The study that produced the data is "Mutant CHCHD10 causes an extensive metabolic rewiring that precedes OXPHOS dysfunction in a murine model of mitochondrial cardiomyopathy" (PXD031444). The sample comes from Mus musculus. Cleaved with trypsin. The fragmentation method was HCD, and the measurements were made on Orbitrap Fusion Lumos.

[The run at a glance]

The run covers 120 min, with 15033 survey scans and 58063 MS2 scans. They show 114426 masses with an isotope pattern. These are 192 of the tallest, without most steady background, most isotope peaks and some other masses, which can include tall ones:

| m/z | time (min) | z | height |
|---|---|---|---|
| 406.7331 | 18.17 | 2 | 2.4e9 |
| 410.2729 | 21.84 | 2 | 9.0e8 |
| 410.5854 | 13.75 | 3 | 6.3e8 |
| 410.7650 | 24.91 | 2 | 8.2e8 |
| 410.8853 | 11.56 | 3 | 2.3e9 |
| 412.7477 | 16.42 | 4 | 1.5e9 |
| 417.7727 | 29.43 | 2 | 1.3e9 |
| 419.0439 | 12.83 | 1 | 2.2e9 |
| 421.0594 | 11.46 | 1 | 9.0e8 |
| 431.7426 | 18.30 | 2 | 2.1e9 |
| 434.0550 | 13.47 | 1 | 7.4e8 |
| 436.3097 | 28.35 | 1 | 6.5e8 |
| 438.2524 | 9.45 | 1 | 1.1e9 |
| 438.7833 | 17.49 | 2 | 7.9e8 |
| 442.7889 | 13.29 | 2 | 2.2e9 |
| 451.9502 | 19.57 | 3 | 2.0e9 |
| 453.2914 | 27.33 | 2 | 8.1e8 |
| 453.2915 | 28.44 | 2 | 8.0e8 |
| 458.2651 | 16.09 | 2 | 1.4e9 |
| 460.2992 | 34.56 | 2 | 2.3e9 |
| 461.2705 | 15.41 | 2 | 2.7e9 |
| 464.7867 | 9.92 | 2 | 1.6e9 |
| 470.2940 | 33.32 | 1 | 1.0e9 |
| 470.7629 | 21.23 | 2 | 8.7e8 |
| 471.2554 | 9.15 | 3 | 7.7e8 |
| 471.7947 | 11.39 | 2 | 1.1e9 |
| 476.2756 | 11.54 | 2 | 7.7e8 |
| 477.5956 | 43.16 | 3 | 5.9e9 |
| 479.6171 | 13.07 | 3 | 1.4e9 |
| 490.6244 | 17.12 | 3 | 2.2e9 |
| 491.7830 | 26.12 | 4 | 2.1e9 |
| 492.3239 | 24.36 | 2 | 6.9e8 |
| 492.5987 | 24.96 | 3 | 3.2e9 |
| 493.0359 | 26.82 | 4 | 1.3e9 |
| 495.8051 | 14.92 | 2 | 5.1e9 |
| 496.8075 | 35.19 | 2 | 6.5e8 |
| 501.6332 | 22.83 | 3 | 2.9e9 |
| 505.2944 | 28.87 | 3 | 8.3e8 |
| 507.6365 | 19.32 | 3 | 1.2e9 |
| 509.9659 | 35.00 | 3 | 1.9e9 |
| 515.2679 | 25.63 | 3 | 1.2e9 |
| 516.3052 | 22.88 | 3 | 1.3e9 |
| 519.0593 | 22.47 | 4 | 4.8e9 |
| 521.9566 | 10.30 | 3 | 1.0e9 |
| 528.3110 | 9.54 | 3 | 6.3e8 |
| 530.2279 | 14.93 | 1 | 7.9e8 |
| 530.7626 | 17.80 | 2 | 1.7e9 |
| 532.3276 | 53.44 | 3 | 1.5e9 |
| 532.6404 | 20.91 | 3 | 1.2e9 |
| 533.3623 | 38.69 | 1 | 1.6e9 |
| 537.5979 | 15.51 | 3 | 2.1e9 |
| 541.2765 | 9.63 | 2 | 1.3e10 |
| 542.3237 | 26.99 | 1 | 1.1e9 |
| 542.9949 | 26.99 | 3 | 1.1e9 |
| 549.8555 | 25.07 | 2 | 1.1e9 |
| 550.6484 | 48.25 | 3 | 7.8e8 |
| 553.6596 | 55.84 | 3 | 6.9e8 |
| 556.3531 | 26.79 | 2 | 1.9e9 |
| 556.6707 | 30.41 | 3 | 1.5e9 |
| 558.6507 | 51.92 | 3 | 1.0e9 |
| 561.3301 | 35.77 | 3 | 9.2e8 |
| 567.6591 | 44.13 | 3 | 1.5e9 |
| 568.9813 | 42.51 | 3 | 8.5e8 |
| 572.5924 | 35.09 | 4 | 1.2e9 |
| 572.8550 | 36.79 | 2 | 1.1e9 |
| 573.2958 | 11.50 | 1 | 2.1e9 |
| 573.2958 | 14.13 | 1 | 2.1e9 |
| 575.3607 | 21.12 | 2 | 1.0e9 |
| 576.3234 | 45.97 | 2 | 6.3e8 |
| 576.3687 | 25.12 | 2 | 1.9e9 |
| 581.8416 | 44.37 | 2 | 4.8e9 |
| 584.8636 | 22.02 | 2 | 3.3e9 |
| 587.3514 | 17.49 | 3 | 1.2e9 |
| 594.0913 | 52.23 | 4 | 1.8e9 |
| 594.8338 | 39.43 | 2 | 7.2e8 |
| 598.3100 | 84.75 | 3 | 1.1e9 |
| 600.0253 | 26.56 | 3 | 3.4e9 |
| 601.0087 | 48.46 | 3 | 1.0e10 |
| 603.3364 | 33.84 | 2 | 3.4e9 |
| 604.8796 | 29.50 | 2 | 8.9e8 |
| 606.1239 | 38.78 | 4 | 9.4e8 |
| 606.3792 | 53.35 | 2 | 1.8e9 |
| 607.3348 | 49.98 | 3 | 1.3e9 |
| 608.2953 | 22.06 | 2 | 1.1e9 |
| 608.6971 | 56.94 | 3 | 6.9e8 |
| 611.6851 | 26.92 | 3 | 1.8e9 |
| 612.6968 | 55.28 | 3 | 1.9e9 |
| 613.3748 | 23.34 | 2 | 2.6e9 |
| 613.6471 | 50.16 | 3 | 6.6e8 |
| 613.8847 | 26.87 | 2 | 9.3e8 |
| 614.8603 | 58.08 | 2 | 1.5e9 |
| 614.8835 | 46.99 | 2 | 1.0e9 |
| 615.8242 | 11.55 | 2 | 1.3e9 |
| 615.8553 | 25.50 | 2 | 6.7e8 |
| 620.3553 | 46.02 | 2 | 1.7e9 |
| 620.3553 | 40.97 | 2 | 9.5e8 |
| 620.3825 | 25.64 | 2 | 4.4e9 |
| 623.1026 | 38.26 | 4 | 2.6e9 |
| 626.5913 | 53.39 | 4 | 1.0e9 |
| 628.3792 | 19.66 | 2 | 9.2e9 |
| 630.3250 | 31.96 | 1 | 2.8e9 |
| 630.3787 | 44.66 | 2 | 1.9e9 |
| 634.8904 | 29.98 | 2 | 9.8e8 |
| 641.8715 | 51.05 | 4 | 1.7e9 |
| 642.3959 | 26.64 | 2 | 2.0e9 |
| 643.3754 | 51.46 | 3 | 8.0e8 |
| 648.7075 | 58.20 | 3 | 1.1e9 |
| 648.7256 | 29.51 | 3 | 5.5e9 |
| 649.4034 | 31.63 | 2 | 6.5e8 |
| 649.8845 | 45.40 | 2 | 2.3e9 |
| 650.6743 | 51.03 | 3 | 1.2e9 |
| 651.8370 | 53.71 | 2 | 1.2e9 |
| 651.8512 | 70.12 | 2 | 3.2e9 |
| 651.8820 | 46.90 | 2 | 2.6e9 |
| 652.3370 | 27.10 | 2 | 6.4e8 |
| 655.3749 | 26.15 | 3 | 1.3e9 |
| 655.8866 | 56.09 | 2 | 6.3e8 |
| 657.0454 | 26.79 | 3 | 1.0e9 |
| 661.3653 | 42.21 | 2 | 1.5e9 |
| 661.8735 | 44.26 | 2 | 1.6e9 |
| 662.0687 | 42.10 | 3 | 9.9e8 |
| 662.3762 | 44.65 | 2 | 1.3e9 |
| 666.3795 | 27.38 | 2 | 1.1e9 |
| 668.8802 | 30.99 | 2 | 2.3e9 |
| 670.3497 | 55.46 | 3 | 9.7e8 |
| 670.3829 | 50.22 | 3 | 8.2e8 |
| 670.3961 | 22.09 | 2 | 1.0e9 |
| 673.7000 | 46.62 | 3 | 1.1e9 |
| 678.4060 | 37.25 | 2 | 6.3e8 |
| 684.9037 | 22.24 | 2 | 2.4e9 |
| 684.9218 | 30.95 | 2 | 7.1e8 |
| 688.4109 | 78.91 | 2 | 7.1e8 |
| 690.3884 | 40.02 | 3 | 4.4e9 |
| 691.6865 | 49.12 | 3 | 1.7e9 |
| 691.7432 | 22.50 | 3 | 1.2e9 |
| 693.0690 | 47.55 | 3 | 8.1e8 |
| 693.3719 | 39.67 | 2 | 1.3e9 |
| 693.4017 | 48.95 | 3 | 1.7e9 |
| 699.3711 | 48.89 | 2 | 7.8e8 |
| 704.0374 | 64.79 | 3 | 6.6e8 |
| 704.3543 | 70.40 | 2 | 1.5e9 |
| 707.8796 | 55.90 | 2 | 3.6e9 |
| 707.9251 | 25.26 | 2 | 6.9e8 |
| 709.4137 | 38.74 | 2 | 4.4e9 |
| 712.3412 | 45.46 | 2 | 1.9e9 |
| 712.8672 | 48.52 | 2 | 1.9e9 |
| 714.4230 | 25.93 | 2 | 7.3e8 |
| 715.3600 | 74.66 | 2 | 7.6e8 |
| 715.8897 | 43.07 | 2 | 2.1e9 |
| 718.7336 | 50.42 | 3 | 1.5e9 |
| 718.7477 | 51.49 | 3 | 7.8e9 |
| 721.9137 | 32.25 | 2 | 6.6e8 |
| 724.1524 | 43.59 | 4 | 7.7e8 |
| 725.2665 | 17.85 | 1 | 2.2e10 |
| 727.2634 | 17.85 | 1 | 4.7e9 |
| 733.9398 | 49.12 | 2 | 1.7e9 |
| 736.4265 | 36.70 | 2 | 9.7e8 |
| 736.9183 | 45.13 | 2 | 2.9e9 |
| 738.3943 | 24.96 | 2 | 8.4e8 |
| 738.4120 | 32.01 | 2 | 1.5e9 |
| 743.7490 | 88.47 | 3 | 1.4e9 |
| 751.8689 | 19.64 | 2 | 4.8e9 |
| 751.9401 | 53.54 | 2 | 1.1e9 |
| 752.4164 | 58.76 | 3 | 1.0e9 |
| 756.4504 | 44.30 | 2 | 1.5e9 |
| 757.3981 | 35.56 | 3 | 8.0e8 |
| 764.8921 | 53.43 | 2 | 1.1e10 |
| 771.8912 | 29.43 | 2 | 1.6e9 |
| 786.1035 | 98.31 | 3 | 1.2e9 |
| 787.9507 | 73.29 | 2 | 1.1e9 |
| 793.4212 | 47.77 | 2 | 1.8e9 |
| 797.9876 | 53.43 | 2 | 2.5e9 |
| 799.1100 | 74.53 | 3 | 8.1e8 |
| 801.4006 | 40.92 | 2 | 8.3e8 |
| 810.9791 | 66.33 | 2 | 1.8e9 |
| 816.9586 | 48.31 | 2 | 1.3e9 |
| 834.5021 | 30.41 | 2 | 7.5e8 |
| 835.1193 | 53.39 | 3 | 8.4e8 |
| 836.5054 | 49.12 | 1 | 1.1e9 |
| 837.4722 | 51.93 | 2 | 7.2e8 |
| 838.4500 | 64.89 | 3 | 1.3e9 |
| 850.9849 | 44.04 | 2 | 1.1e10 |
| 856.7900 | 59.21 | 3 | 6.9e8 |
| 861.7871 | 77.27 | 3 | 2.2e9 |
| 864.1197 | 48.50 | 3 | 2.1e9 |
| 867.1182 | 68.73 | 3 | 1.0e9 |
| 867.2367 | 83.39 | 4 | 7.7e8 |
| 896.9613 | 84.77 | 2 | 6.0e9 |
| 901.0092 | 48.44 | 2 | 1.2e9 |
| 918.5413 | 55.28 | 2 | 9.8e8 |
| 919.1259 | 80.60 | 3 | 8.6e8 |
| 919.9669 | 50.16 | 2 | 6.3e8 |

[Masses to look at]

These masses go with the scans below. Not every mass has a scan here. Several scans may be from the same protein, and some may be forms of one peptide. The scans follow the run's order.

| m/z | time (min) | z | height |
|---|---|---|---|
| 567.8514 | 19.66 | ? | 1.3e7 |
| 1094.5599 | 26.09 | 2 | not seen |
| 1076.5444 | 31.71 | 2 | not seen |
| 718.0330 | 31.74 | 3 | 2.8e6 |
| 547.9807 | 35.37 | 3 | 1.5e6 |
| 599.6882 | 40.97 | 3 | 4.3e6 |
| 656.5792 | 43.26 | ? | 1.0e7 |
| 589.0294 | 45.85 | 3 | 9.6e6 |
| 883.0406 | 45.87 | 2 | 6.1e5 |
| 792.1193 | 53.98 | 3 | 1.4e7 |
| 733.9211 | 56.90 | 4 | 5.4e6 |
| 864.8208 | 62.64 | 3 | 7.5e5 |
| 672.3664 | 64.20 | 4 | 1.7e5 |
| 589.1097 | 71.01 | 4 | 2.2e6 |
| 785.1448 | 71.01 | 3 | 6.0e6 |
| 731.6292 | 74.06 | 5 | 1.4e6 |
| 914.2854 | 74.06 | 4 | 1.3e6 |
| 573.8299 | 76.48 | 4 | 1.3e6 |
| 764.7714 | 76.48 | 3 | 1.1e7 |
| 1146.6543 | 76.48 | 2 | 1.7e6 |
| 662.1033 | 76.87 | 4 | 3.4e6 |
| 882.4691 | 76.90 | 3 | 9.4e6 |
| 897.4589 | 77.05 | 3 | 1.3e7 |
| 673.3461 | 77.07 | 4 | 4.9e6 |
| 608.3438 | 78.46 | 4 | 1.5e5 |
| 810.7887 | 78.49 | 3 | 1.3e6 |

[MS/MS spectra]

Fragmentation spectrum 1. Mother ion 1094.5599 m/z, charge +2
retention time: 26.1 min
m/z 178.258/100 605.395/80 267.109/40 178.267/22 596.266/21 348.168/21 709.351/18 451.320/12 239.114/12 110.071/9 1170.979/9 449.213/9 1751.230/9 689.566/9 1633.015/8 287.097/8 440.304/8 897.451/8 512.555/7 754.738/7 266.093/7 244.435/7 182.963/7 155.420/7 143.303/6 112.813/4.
Peak annotations:
ion	m/z
y1 +K(+304.21)	451.320
y3 +PG	605.395
b2 +HE	267.109
b5 +VTE	596.266
b6 +I	709.351
b3-18	348.168
b4-18	449.213
a2	239.114
imm. H	110.071
Best match: HEVTEISNTDVETQPGK(+304.21) (good)

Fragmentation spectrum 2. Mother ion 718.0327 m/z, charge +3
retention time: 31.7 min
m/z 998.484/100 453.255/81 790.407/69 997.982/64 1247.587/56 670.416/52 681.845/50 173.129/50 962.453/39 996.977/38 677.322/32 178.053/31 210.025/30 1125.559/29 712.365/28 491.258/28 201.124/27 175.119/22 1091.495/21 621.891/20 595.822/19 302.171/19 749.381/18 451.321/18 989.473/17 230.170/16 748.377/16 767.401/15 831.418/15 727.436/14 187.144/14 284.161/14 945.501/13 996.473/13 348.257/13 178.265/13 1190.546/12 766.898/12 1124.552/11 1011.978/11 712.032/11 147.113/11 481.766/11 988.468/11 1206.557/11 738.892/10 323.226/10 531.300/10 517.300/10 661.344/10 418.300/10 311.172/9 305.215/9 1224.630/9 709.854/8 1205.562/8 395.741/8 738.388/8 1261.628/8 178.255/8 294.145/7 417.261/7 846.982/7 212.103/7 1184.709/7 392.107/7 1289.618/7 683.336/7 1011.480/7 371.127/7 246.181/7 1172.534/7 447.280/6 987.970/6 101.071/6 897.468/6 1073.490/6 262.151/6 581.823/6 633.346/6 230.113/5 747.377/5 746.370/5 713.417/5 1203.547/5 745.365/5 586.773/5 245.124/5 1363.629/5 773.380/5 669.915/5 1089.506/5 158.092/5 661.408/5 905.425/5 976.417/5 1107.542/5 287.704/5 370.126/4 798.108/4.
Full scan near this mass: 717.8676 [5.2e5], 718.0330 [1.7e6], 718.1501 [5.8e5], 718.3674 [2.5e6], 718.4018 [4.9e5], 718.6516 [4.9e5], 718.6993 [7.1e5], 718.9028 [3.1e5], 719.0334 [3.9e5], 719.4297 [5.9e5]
Peak annotations:
ion	m/z
y1 +R	175.119
y2 +S	262.151
y4 +TQ	491.258
y6 +GE	677.322
y7 +L	790.407
y8 +D	905.425
y9 +G	962.453
y10 +E	1091.495
y12 +GV	1247.587
b1 +(+304.21)-L	418.300
b2^2 +R	287.704
b4^2 +SE	395.741
b5^2 +D	453.255
b6^2 +G	481.766
b7^2 +V	531.300
b8^2 +E	595.822
b10^2 +GD	681.845
b11^2 +L	738.388
b12^2 +G	766.898
b13^2 +E	831.418
y1-17	158.092
y2-17	245.124
y7-17	773.380
y10-18	1073.490
b6-17	945.501
precursor-18^3	712.032
imm. Q	101.071
intact tag	305.215
b11^2 M+1	738.892
b12^2 M+1	767.401
Best match: (+304.21)-LRSEDGVEGDLGETQSR (firm)

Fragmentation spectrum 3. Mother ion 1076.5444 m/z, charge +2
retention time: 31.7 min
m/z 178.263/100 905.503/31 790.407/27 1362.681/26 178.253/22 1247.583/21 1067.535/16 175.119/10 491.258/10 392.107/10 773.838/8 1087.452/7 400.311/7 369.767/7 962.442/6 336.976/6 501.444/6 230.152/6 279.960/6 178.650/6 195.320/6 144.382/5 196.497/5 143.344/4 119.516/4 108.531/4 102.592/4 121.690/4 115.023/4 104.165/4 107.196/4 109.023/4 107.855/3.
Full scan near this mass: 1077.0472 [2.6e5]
Same neutral mass as scan 2, at another charge and at about the same time. Recurring here: scan 2's y1, y4, y7, y9 and y12.
Peak annotations:
ion	m/z
y1 +R	175.119
y4 +TQS	491.258
y7 +LGE	790.407
y9 +GD	962.442
y12 +GVE	1247.583
b5	905.503
b10	1362.681
precursor-18^2	1067.535
Best match: (+304.21)-LRSEDGVEGDLGETQSR (good)

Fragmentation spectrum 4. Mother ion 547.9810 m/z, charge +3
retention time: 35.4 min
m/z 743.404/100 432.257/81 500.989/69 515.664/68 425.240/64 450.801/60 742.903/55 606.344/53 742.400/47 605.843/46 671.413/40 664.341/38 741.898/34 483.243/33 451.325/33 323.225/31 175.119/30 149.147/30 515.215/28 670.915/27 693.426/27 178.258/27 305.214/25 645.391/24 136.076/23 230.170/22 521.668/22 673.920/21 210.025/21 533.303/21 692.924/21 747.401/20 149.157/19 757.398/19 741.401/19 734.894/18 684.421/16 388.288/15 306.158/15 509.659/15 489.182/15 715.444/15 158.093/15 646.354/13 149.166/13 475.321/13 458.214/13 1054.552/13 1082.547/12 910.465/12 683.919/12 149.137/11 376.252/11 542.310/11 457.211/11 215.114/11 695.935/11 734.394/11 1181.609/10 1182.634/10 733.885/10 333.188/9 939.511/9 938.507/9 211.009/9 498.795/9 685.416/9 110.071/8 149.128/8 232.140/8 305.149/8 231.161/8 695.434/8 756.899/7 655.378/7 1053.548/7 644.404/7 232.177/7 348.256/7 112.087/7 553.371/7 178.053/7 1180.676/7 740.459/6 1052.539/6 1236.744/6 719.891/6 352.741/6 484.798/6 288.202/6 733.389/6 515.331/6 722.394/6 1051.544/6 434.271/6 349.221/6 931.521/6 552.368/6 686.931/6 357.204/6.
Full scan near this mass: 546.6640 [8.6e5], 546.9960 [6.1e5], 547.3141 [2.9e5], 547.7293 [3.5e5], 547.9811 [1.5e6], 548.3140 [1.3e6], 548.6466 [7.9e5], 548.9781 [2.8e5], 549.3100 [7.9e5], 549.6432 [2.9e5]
Peak annotations:
ion	m/z
y1 +R	175.119
y2 +G	232.140
y3 +T	333.188
y4 +V	432.257
y6 +VD	646.354
y7 +T	747.401
y8 +Y	910.465
y10 +TA	1082.547
y11 +V	1181.609
b1^2 +(+304.21)-R	231.161
b6^2	498.795
b8^2 +VD	605.843
b9^2 +V	655.378
y1-17	158.093
y2-17	215.114
b3-17	644.404
b4-17	715.444
precursor-17^3	542.310
imm. R-17	112.087
imm. Y	136.076
intact tag	305.214
b8^2 M+1	606.344
Best match: (+304.21)-RVTAYTVDVTGR (firm)

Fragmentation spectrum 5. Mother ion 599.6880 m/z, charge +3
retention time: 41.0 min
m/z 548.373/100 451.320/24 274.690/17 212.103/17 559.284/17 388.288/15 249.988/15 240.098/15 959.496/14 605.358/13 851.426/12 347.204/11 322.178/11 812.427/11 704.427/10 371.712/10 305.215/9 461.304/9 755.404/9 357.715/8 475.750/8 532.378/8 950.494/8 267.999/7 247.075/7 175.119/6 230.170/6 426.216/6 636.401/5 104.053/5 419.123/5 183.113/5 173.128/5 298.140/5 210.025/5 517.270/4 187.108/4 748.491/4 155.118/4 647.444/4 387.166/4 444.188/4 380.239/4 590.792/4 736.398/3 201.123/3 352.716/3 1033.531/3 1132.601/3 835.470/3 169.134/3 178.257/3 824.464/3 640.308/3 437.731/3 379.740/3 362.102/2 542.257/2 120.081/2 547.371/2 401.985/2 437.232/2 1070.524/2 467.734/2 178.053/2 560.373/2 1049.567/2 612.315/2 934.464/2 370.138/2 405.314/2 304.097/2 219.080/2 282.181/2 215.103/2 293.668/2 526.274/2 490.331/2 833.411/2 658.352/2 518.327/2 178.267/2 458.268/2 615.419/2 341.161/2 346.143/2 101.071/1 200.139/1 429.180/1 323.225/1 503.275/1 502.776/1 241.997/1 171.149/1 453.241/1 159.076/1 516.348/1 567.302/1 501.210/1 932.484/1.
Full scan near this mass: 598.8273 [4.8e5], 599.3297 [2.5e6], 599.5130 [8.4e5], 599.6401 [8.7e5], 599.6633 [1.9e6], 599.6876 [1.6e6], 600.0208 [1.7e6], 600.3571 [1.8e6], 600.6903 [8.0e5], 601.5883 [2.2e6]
Peak annotations:
ion	m/z
y1 +K(+304.21)	451.320
y2 +P	548.373
y2^2	274.690
y3 +V	647.444
y4 +T	748.491
b2 +VK(+304.21)	532.378
b4 +GD	704.427
b4^2	352.716
b5 +M	835.470
b6 +D	950.494
b6^2	475.750
b7 +V	1049.567
b6-18	932.484
b8-18	1132.601
b8-17^2	567.302
int GDM	304.097
int MDV	346.143
int DMD	362.102
int GDMD	419.123
int K(+304.21)GD	605.358
int K(+304.21)GDM	736.398
imm. M	104.053
intact tag	305.215
Best match: VK(+304.21)GDMDVTVPK(+304.21) (firm)

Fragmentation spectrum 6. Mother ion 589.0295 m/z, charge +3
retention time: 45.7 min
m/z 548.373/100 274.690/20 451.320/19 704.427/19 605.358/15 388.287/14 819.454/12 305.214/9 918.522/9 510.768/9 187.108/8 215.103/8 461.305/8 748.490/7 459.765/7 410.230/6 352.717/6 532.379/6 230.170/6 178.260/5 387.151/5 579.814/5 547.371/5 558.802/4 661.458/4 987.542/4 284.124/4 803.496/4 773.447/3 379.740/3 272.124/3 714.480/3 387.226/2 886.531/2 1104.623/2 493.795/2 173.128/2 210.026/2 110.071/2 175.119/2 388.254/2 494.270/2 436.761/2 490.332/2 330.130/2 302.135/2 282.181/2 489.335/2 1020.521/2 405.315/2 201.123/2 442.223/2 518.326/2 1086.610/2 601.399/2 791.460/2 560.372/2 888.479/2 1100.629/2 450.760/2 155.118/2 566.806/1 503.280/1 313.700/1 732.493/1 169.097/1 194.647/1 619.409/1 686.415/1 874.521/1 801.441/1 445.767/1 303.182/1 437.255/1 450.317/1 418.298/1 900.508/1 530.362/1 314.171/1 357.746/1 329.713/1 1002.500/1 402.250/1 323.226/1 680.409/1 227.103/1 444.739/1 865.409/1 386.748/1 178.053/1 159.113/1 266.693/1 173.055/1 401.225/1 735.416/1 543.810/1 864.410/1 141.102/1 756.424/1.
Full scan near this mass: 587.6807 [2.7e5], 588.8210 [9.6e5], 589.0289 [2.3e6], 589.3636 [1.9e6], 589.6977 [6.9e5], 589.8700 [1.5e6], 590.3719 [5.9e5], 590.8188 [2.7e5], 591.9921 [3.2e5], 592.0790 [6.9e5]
Peak annotations:
ion	m/z
y1 +K(+304.21)	451.320
y2 +P	548.373
y2^2	274.690
y3 +L	661.458
y4 +S	748.490
b2 +VK(+304.21)	532.379
b2^2	266.693
b4 +GD	704.427
b4^2	352.717
b5 +V	803.496
b5^2	402.250
b6 +D	918.522
b6^2	459.765
b8 +VS	1104.623
y2-18	530.362
b4-18	686.415
b6-18	900.508
b6-18^2	450.760
b8-18	1086.610
b8-18^2	543.810
int VS-28	159.113
int VS-18	169.097
int GD	173.055
int SL-28	173.128
int VS	187.108
int SL	201.123
int DV	215.103
int GDV	272.124
int DVS-18	284.124
int DVS	302.135
int VDV	314.171
int DVD	330.130
int GDVD	387.151
int K(+304.21)G	490.332
int K(+304.21)GD	605.358
intact tag	305.214
Best match: VK(+304.21)GDVDVSLPK(+304.21) (firm)

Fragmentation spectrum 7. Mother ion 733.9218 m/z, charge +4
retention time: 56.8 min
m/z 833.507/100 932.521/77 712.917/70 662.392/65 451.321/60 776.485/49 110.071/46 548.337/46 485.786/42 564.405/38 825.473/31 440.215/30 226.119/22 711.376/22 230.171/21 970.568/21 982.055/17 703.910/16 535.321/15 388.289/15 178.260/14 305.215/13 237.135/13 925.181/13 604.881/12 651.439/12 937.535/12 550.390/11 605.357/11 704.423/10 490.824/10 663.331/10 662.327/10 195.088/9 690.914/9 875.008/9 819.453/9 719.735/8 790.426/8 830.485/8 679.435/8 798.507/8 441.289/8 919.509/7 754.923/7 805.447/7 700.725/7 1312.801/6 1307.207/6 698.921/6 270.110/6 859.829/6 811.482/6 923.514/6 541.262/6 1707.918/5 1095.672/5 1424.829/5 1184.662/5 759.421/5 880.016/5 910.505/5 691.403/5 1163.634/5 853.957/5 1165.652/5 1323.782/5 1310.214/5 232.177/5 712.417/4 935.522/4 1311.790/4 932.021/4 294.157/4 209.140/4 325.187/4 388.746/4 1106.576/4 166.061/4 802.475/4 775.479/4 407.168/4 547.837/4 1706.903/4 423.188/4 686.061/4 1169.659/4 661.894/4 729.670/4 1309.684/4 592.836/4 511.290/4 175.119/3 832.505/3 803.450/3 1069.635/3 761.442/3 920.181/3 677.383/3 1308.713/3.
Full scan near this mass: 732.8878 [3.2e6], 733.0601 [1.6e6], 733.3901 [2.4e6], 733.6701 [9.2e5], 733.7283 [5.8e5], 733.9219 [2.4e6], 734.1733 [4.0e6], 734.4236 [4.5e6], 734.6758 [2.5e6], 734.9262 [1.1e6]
Peak annotations:
ion	m/z
y1 +K(+304.21)	451.321
y2 +L	564.405
y3 +D	679.435
y4 +P	776.485
y4^2	388.746
y5 +G	833.507
y6 +H	970.568
y6^2	485.786
y7 +V	1069.635
y7^2	535.321
y8 +D	1184.662
y8^2	592.836
y11^2 +PQV	754.923
y12^2 +T	805.447
y14^2 +ID	919.509
b3^2 +(+304.21)-GSK(+304.21)	441.289
b4^2 +V	490.824
b5 +D	1095.672
b5^2	548.337
b6^2 +I	604.881
b7 +D	1323.782
b7^2	662.392
b8 +T	1424.829
b8^2	712.917
b9^2 +P	761.442
b10^2 +Q	825.473
b11^2 +V	875.008
b12^2 +D	932.521
b13^2 +V	982.055
b14^3 +H	700.725
b15^3 +G	719.735
b17^3 +PD	790.426
y13-18	1706.903
y13-18^2	853.957
y14-18^2	910.505
b8-18^2	703.910
b12-18^2	923.514
precursor-17^4	729.670
int HG	195.088
int VH-28	209.140
int PQ	226.119
int VH	237.135
int GPD	270.110
int VHG	294.157
int PQV	325.187
int HGPD	407.168
int PQVD	440.215
imm. H	110.071
intact tag	305.215
y13-18 M+1	1707.918
Best match: (+304.21)-GSK(+304.21)VDIDTPQVDVHGPDLK(+304.21) (firm)

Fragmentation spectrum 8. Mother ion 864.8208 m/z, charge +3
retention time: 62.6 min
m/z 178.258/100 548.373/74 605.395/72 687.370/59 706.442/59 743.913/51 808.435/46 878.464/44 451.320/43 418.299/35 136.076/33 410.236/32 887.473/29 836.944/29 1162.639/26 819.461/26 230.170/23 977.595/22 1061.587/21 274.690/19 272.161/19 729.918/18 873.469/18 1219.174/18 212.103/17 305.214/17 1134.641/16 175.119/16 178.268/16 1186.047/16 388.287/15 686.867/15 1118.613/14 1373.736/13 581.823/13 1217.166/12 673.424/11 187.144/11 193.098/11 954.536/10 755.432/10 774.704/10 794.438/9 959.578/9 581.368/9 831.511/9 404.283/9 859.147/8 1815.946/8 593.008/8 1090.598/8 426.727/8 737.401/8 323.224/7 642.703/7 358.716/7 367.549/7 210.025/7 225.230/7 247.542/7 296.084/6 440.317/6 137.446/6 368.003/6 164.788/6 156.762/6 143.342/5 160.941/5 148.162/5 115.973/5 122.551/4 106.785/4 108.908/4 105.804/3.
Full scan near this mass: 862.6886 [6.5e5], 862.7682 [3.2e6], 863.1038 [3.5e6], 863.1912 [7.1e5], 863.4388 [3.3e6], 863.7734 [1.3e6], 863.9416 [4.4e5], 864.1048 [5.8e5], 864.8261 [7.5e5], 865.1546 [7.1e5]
Peak annotations:
ion	m/z
y1 +K(+304.21)	451.320
y2 +P	548.373
y2^2	274.690
y3 +G	605.395
y4 +T	706.442
y7 +GTL	977.595
b5	819.461
b5^2	410.236
b7 +IE	1061.587
b8 +T	1162.639
b8^2	581.823
b10 +PN	1373.736
b10^2	687.370
b11^2 +L	743.913
b12^2 +E	808.435
b13^2 +G	836.944
b14^2 +T	887.473
y7-18	959.578
b14-18^2	878.464
a8	1134.641
precursor-17^3	859.147
int PN	212.103
int GTL	272.161
intact tag	305.214
Best match: (+304.21)-GSRVDIETPNLEGTLTGPK(+304.21) (firm)

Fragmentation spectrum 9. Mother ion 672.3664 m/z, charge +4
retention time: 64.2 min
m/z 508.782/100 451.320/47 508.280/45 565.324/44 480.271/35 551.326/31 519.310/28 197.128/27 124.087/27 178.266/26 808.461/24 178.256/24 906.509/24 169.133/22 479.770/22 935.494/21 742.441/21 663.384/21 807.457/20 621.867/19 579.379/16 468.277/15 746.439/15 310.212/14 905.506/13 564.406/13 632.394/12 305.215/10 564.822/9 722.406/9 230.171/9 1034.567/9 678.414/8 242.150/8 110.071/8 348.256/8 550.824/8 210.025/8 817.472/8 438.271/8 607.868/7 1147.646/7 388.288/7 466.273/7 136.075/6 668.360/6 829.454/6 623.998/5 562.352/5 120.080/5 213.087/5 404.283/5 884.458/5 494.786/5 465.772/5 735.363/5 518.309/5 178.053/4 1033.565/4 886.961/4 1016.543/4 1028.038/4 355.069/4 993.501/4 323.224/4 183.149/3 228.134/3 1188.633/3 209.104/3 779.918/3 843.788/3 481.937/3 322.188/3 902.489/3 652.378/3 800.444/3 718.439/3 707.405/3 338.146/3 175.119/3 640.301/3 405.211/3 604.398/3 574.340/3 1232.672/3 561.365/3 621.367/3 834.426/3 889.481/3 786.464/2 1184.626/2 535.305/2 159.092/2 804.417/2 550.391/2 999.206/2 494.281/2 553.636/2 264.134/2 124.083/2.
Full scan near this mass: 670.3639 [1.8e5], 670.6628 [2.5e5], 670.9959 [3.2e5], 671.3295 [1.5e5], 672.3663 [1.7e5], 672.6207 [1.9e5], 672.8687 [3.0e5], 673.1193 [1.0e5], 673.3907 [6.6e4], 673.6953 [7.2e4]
Peak annotations:
ion	m/z
y1 +K(+304.21)	451.320
y2 +L	564.406
y5 +DW(+31.99)H	1034.567
y7 +GP	1188.633
y9^2 +VR	722.406
y9^3	481.937
y10^2 +D	779.918
y11^2 +V	829.454
y12^2 +D	886.961
y13^2 +P	935.494
y13^3	623.998
y15^2 +NA	1028.038
b1 +(+304.21)-V	404.283
b2 +D	519.310
b3 +I	632.394
b4 +N	746.439
b5 +A	817.472
b14^2	884.458
b15^2 +W(+31.99)	993.501
y5-18	1016.543
y5-18^2	508.782
b5-17	800.444
a3	604.398
a4	718.439
imm. H	110.071
imm. W	159.092
intact tag	305.215
Best match: (+304.21)-VDINAPDVDVRGPDW(+31.99)HLK(+304.21) (good)

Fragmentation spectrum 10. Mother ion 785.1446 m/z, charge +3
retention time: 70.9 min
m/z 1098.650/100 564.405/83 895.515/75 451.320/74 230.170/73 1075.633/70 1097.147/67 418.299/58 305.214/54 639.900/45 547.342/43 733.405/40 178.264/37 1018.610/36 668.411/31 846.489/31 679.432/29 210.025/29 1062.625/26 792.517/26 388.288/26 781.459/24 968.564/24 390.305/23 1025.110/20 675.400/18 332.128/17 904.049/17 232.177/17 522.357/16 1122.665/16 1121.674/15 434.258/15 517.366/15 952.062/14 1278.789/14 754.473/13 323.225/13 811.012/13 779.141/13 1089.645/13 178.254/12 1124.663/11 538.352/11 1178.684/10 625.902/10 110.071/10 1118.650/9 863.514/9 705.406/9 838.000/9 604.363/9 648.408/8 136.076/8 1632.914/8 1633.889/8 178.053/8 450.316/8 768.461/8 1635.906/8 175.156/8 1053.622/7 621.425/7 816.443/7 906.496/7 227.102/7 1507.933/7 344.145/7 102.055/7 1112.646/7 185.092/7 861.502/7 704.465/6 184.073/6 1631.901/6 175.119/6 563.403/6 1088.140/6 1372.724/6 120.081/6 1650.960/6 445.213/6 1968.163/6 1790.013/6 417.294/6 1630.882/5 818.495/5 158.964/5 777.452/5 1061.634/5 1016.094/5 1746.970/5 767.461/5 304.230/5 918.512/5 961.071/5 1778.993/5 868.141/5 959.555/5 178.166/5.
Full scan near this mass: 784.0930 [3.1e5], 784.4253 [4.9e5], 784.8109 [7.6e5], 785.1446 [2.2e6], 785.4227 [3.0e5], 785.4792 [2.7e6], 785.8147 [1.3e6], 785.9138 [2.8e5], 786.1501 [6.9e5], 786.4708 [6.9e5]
Peak annotations:
ion	m/z
y1 +K(+304.21)	451.320
y2 +L	564.405
y3 +D	679.432
y4 +L	792.517
y6 +PE	1018.610
y7 +G	1075.633
y8 +K(+304.21)	1507.933
y8^2	754.473
y9^2 +L	811.012
y11^2 +GE	904.049
y12^2 +E	968.564
b1 +(+304.21)-I	418.299
b2 +E	547.342
b3 +G	604.363
b4 +E	733.405
b5 +L	846.489
b6 +K(+304.21)	1278.789
b6^2	639.900
b7^2 +G	668.411
b9^2 +PE	781.459
b10^2 +L	838.000
b11 +D	1790.013
b11^2	895.515
b12^2 +L	952.062
y12-18^2	959.555
a1	390.305
a4	705.406
a5	818.495
precursor-18^3	779.141
int PE	227.102
imm. E	102.055
intact tag	305.214
Best match: (+304.21)-IEGELK(+304.21)GPELDLK(+304.21) (firm)

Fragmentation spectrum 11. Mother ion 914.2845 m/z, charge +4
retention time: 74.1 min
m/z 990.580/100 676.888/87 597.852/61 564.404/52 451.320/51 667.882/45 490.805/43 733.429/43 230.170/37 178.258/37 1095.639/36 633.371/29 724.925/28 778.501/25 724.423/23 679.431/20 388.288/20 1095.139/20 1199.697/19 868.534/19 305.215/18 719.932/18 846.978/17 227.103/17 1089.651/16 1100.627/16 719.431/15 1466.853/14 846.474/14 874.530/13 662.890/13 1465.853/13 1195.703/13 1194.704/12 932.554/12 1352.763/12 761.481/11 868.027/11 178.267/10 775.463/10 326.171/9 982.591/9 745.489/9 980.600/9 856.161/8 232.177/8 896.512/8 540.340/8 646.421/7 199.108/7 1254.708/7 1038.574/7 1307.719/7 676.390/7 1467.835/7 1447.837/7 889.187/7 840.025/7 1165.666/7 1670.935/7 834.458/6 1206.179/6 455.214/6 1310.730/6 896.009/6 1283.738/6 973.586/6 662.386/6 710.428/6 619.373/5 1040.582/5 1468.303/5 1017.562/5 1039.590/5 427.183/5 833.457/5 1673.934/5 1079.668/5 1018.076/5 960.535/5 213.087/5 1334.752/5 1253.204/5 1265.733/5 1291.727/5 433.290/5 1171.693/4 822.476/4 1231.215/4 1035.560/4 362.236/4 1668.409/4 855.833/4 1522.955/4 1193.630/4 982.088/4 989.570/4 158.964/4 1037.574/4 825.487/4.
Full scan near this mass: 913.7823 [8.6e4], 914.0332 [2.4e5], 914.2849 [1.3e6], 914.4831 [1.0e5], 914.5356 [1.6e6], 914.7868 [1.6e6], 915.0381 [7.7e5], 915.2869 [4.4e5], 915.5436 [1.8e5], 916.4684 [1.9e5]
Peak annotations:
ion	m/z
y1 +K(+304.21)	451.320
y2 +I	564.404
y3 +D	679.431
y4 +V	778.501
y6 +PD	990.580
y7 +V	1089.651
y8^2 +K(+304.21)	761.481
y11^2 +GGV	868.027
y12^2 +E	932.554
y13^2 +V	982.088
y15^2 +PE	1095.139
b1 +(+304.21)-G	362.236
b3^2 +K(+304.21)A	433.290
b4 +D	980.600
b4^2	490.805
b5 +V	1079.668
b5^2	540.340
b6 +D	1194.704
b6^2	597.852
b7 +A	1265.733
b7^2	633.371
b8 +S	1352.763
b8^2	676.888
b9 +L	1465.853
b9^2	733.429
b11^2 +PE	846.474
b12^2 +V	896.009
b13^2 +E	960.535
b15^2 +GG	1017.562
b17^3 +VK(+304.21)	855.833
y13-17^2	973.586
b8-18	1334.752
b8-18^2	667.882
b9-18	1447.837
b9-18^2	724.423
b11-18	1673.934
int PE-28	199.108
int PD	213.087
int PE	227.103
int PEV	326.171
int PDVD	427.183
int PEVE	455.214
int K(+304.21)AD	619.373
int GGVK(+304.21)	646.421
intact tag	305.215
b9-18^2 M+1	724.925
b11^2 M+1	846.978
b17^3 M+1	856.161
y11^2 M+1	868.534
b12^2 M+1	896.512
y13^2 M+1	982.591
y15^2 M+1	1095.639
b6 M+1	1195.703
b9 M+1	1466.853
Best match: (+304.21)-GK(+304.21)ADVDASLPEVEGGVK(+304.21)VPDVDIK(+304.21) (firm)

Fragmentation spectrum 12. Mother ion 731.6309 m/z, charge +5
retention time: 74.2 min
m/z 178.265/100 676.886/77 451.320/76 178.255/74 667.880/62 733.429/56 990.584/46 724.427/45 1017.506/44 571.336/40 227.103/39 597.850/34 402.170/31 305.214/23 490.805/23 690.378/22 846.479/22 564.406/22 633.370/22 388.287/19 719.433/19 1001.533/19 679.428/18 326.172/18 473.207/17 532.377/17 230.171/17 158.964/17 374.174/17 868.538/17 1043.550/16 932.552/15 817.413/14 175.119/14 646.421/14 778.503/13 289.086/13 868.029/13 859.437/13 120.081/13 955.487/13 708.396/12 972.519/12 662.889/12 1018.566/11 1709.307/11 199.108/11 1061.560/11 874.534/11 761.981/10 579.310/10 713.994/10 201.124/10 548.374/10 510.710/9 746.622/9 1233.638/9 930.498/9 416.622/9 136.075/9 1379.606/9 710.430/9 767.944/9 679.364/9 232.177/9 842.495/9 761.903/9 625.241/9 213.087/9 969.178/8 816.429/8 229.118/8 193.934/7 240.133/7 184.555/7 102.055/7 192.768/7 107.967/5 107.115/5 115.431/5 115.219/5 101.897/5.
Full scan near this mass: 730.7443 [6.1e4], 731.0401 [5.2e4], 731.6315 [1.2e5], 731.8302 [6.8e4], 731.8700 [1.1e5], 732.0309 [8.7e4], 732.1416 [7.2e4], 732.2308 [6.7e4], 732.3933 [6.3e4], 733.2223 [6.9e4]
Same neutral mass as scan 11, in a different charge state and at about the same time. Shared peaks include that scan's b11^2, y1, y2, y3, y4, y6, y11^2 and y12^2.
Peak annotations:
ion	m/z
y1 +K(+304.21)	451.320
y2 +I	564.406
y3 +D	679.428
y4 +V	778.503
y6 +PD	990.584
y11^2	868.029
y12^2 +E	932.552
b4^2	490.805
b6^2 +VD	597.850
b7^2 +A	633.370
b8^2 +S	676.886
b9^2 +L	733.429
b11^2 +PE	846.479
b8-18^2	667.880
b9-18^2	724.427
int PEV	326.172
int GGVK(+304.21)	646.421
imm. E	102.055
intact tag	305.214
y11^2 M+1	868.538
Best match: (+304.21)-GK(+304.21)ADVDASLPEVEGGVK(+304.21)VPDVDIK(+304.21) (firm)

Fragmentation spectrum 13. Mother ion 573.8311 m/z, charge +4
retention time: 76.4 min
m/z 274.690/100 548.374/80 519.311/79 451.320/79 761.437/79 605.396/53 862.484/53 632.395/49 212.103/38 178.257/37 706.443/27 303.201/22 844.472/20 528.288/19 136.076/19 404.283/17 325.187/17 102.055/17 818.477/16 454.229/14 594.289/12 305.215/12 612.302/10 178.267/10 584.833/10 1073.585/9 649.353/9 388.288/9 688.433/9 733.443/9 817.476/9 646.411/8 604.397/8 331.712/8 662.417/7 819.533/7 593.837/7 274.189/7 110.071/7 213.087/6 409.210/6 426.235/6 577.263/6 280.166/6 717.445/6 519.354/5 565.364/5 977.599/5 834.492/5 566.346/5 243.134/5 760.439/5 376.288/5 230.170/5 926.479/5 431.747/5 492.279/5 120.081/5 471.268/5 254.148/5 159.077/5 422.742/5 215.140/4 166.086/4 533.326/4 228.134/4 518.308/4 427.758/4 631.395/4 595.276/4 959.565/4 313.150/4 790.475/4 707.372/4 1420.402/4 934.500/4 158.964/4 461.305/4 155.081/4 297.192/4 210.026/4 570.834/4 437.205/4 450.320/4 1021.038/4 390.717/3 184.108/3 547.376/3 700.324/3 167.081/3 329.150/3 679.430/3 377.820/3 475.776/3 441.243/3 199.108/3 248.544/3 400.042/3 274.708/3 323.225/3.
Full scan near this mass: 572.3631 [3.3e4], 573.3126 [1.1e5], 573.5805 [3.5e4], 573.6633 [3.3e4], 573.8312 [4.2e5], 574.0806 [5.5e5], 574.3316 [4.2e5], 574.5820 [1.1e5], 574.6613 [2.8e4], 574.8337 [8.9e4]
Compared with scan 8, this peptide measures about 300.15 Da lighter. Recurring here: that scan's y1, y2, y2^2, y3, y4 and y7. Shifted by that mass: that scan's b5 to 519.311 (b2 here), b7 to 761.437 (b4 here), b8 to 862.484 (b5 here), b10 to 1073.585 (b7 here).
Peak annotations:
ion	m/z
y1 +K(+304.21)	451.320
y2 +P	548.374
y2^2	274.690
y3 +G	605.396
y3^2	303.201
y4 +T	706.443
y5 +L	819.533
y7 +GT	977.599
b1 +(+304.21)-V	404.283
b2 +D	519.311
b3 +I	632.395
b4 +E	761.437
b5 +T	862.484
b7 +PN	1073.585
y4-18	688.433
b5-18	844.472
a1	376.288
a3	604.397
a4	733.443
a5	834.492
int GP	155.081
int GT	159.077
int PN-28	184.108
int TP	199.108
int PN	212.103
int TL	215.140
int NL	228.134
int IE	243.134
int TPN	313.150
int PNL	325.187
int TPNL	426.235
int PNLE	454.229
int PNLEGT	612.302
imm. E	102.055
intact tag	305.215
Best match: (+304.21)-VDIETPNLEGTLTGPK(+304.21) (firm)

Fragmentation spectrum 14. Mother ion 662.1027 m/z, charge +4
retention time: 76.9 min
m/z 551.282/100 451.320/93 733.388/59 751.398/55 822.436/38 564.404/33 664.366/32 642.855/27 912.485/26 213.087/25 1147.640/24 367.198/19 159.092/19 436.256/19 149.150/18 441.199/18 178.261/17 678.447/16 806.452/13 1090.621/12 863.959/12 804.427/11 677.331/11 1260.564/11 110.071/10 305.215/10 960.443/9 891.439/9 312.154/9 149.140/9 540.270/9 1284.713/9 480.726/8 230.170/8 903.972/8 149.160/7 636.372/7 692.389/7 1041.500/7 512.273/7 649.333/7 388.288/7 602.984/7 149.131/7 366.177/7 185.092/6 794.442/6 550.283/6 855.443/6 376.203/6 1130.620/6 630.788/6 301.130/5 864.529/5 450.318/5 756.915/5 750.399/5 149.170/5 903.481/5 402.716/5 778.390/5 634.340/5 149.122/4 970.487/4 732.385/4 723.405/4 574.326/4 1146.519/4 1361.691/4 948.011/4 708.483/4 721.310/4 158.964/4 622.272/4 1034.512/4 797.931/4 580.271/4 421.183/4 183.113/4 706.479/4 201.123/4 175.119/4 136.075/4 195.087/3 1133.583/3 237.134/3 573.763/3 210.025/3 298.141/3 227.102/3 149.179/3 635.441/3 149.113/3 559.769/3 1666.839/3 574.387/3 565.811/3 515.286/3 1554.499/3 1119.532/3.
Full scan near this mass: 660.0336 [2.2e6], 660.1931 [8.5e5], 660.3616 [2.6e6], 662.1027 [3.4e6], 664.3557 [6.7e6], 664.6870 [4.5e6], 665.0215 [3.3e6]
Peak annotations:
ion	m/z
y1 +K(+304.21)	451.320
y2 +L	564.404
y3 +N	678.447
y4 +W	864.529
y6 +PE	1090.621
y7 +G	1147.640
y7^2	574.326
y8 +H	1284.713
y8^2	642.855
y9^2 +V	692.389
y10^2 +E	756.915
y11^2 +V	806.452
y12^2 +D	863.959
y13^2 +P	912.485
y14^2 +A	948.011
b1 +(+304.21)-M	436.256
b2 +D	551.282
b3 +I	664.366
b4 +S	751.398
b5 +A	822.436
b7 +PD	1034.512
b8 +V	1133.583
b10 +EV	1361.691
b12^2 +HG	778.390
b14^2 +PE	891.439
b16^2 +WN	1041.500
y7-17	1130.620
y7-17^2	565.811
y8-17^2	634.340
y11-17^2	797.931
y12-17^2	855.443
y13-18^2	903.481
y13-17^2	903.972
b4-18	733.388
b5-18	804.427
a3	636.372
a4	723.405
a5	794.442
int IS-18	183.113
int PD-28	185.092
int HG	195.087
int IS	201.123
int PD	213.087
int PE	227.102
int VH	237.134
int WN	301.130
int PDV	312.154
int EVH	366.177
int HGPE	421.183
int PDVE	441.199
int PDVEV	540.270
int PDVEVH	677.331
imm. H	110.071
imm. W	159.092
intact tag	305.215
Best match: (+304.21)-MDISAPDVEVHGPEWNLK(+304.21) (firm)

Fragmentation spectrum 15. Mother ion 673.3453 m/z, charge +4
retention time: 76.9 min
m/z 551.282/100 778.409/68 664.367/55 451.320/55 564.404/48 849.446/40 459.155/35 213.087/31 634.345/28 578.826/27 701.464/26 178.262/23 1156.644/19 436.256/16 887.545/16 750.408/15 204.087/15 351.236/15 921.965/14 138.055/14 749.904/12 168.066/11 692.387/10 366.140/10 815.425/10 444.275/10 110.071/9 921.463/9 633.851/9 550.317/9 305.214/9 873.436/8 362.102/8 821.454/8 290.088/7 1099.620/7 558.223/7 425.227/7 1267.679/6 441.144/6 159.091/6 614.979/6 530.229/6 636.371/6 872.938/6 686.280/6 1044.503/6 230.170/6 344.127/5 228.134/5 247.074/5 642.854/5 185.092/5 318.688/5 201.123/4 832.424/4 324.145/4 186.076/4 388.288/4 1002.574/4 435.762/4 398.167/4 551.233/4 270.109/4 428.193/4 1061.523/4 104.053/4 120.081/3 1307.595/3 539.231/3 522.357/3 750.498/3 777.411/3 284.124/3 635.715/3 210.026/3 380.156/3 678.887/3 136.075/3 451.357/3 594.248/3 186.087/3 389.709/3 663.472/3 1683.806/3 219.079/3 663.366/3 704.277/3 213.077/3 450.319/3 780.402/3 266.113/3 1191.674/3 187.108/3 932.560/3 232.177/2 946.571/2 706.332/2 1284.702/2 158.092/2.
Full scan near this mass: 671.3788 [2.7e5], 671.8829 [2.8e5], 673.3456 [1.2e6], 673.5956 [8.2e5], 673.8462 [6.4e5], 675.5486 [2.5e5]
Peak annotations:
ion	m/z
y1 +K(+304.21)	451.320
y2 +L	564.404
y3 +H	701.464
y3^2	351.236
y4 +W	887.545
y4^2	444.275
y5 +D	1002.574
y6 +P	1099.620
y6^2	550.317
y7 +G	1156.644
y7^2	578.826
y8 +Q	1284.702
y8^2	642.854
y9^2 +V	692.387
y10^2 +D	749.904
y11^2 +M	815.425
y12^2 +D	872.938
y13^2 +P	921.463
b1 +(+304.21)-M	436.256
b2 +D	551.282
b3 +I	664.367
b4 +N	778.409
b5 +A	849.446
b7 +PD	1061.523
b9 +MD	1307.595
y4-17^2	435.762
y8-17	1267.679
y8-18^2	633.851
y8-17^2	634.345
b5-17	832.424
b7-17	1044.503
a3	636.371
a5	821.454
int NA-28	158.092
int PD-28	185.092
int NA	186.087
int PD	213.087
int DM-28	219.079
int IN	228.134
int DM	247.074
int GPD	270.109
int APD	284.124
int WH	324.145
int PDM	344.127
int DMD	362.102
int NAPD	398.167
int PDMD	459.155
int PDMDV	558.223
int PDMDVQ	686.280
imm. M	104.053
imm. H	110.071
imm. W	159.091
intact tag	305.214
y10^2 M+1	750.408
y12^2 M+1	873.436
y13^2 M+1	921.965
Best match: (+304.21)-MDINAPDMDVQGPDWHLK(+304.21) (firm)

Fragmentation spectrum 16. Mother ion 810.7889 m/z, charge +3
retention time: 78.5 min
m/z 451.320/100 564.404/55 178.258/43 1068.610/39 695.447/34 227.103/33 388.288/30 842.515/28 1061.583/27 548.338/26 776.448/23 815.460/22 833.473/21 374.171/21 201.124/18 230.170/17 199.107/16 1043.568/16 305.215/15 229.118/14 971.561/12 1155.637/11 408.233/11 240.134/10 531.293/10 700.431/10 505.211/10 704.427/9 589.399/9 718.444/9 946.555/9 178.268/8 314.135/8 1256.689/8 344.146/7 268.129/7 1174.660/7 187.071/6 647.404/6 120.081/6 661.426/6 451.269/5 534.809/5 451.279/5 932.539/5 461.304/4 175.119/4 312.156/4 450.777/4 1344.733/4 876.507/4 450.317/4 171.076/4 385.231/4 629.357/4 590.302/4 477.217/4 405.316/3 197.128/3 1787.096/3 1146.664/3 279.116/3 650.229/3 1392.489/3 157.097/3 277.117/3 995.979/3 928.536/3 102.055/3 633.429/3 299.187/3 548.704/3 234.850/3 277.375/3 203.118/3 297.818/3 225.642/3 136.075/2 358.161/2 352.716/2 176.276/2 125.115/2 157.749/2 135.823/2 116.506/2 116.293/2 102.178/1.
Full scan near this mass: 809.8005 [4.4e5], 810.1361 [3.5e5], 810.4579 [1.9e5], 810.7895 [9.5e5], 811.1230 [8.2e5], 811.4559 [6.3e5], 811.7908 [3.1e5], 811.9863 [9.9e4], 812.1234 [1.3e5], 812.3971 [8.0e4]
Peak annotations:
ion	m/z
y1 +K(+304.21)	451.320
y2 +I	564.404
y3 +M	695.447
y4 +F	842.515
y5 +E	971.561
y6 +P	1068.610
y6^2	534.809
y7 +S	1155.637
y8 +T	1256.689
b2 +EG	187.071
b4 +VK(+304.21)	718.444
b5 +D	833.473
b6 +I	946.555
b7 +D	1061.583
b7^2	531.293
b8 +I	1174.660
b3-18	268.129
b4-18	700.431
b5-18	815.460
b5-18^2	408.233
b6-18	928.536
b7-18	1043.568
b9-18^2	629.357
b10-18	1344.733
a1	102.055
a8	1146.664
int GV	157.097
int PE-28	199.107
int DI-28	201.124
int PE	227.103
int DI	229.118
int EF	277.117
int FM	279.116
int SPE	314.135
int DID	344.146
int PEF	374.171
int PEFM	505.211
int K(+304.21)D	548.338
int GVK(+304.21)	589.399
int VK(+304.21)D	647.404
int K(+304.21)DI	661.426
int GVK(+304.21)D	704.427
int K(+304.21)DID	776.448
imm. F	120.081
intact tag	305.215
Best match: EGVK(+304.21)DIDITSPEFMIK(+304.21) (firm)

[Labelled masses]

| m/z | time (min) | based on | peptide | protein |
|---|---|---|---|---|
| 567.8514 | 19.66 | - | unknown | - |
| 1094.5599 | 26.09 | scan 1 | HEVTEISNTDVETQPGK(+304.21) | Ahnak |
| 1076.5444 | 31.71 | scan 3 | (+304.21)-LRSEDGVEGDLGETQSR | Ahnak |
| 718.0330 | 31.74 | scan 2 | (+304.21)-LRSEDGVEGDLGETQSR | Ahnak |
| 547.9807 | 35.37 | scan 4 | (+304.21)-RVTAYTVDVTGR | Ahnak |
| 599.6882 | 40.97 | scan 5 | VK(+304.21)GDMDVTVPK(+304.21) | Ahnak |
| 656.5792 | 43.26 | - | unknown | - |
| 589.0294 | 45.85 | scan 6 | VK(+304.21)GDVDVSLPK(+304.21) | Ahnak |
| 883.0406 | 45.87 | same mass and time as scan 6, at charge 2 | VK(+304.21)GDVDVSLPK(+304.21) | Ahnak |
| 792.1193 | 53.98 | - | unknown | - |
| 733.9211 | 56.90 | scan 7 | (+304.21)-GSK(+304.21)VDIDTPQVDVHGPDLK(+304.21) | Ahnak |
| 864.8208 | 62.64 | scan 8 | (+304.21)-GSRVDIETPNLEGTLTGPK(+304.21) | Ahnak |
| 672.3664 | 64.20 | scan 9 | (+304.21)-VDINAPDVDVRGPDW(+31.99)HLK(+304.21) | Ahnak |
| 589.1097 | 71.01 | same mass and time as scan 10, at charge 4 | (+304.21)-IEGELK(+304.21)GPELDLK(+304.21) | Ahnak |
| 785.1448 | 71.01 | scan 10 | (+304.21)-IEGELK(+304.21)GPELDLK(+304.21) | Ahnak |
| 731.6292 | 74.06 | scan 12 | (+304.21)-GK(+304.21)ADVDASLPEVEGGVK(+304.21)VPDVDIK(+304.21) | Ahnak |
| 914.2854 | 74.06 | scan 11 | (+304.21)-GK(+304.21)ADVDASLPEVEGGVK(+304.21)VPDVDIK(+304.21) | Ahnak |
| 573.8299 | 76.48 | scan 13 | (+304.21)-VDIETPNLEGTLTGPK(+304.21) | Ahnak |
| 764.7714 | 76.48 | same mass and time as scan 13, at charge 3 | (+304.21)-VDIETPNLEGTLTGPK(+304.21) | Ahnak |
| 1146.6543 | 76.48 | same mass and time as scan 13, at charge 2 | (+304.21)-VDIETPNLEGTLTGPK(+304.21) | Ahnak |
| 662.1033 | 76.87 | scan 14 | (+304.21)-MDISAPDVEVHGPEWNLK(+304.21) | Ahnak |
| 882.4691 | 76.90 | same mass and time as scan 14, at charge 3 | (+304.21)-MDISAPDVEVHGPEWNLK(+304.21) | Ahnak |
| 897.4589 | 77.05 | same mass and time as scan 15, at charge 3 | (+304.21)-MDINAPDMDVQGPDWHLK(+304.21) | Ahnak |
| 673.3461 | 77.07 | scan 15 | (+304.21)-MDINAPDMDVQGPDWHLK(+304.21) | Ahnak |
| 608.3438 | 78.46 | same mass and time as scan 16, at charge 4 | EGVK(+304.21)DIDITSPEFMIK(+304.21) | Ahnak |
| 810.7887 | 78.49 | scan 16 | EGVK(+304.21)DIDITSPEFMIK(+304.21) | Ahnak |

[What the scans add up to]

- Scans 1, 2, 3, 4, 5, 6, 7, 8, 9, 10, 11, 12, 13, 14, 15 and 16: 14 peptides of AHNAK nucleoprotein (Ahnak, E9Q616). These scans cover residues 134-150, 157-184, 188-204, 544-562, 616-633, 729-747, 1208-1218, 1332-1342, 1359-1376, 1460-1483, 1806-1823 and 2321-2333 of its 5656 residues.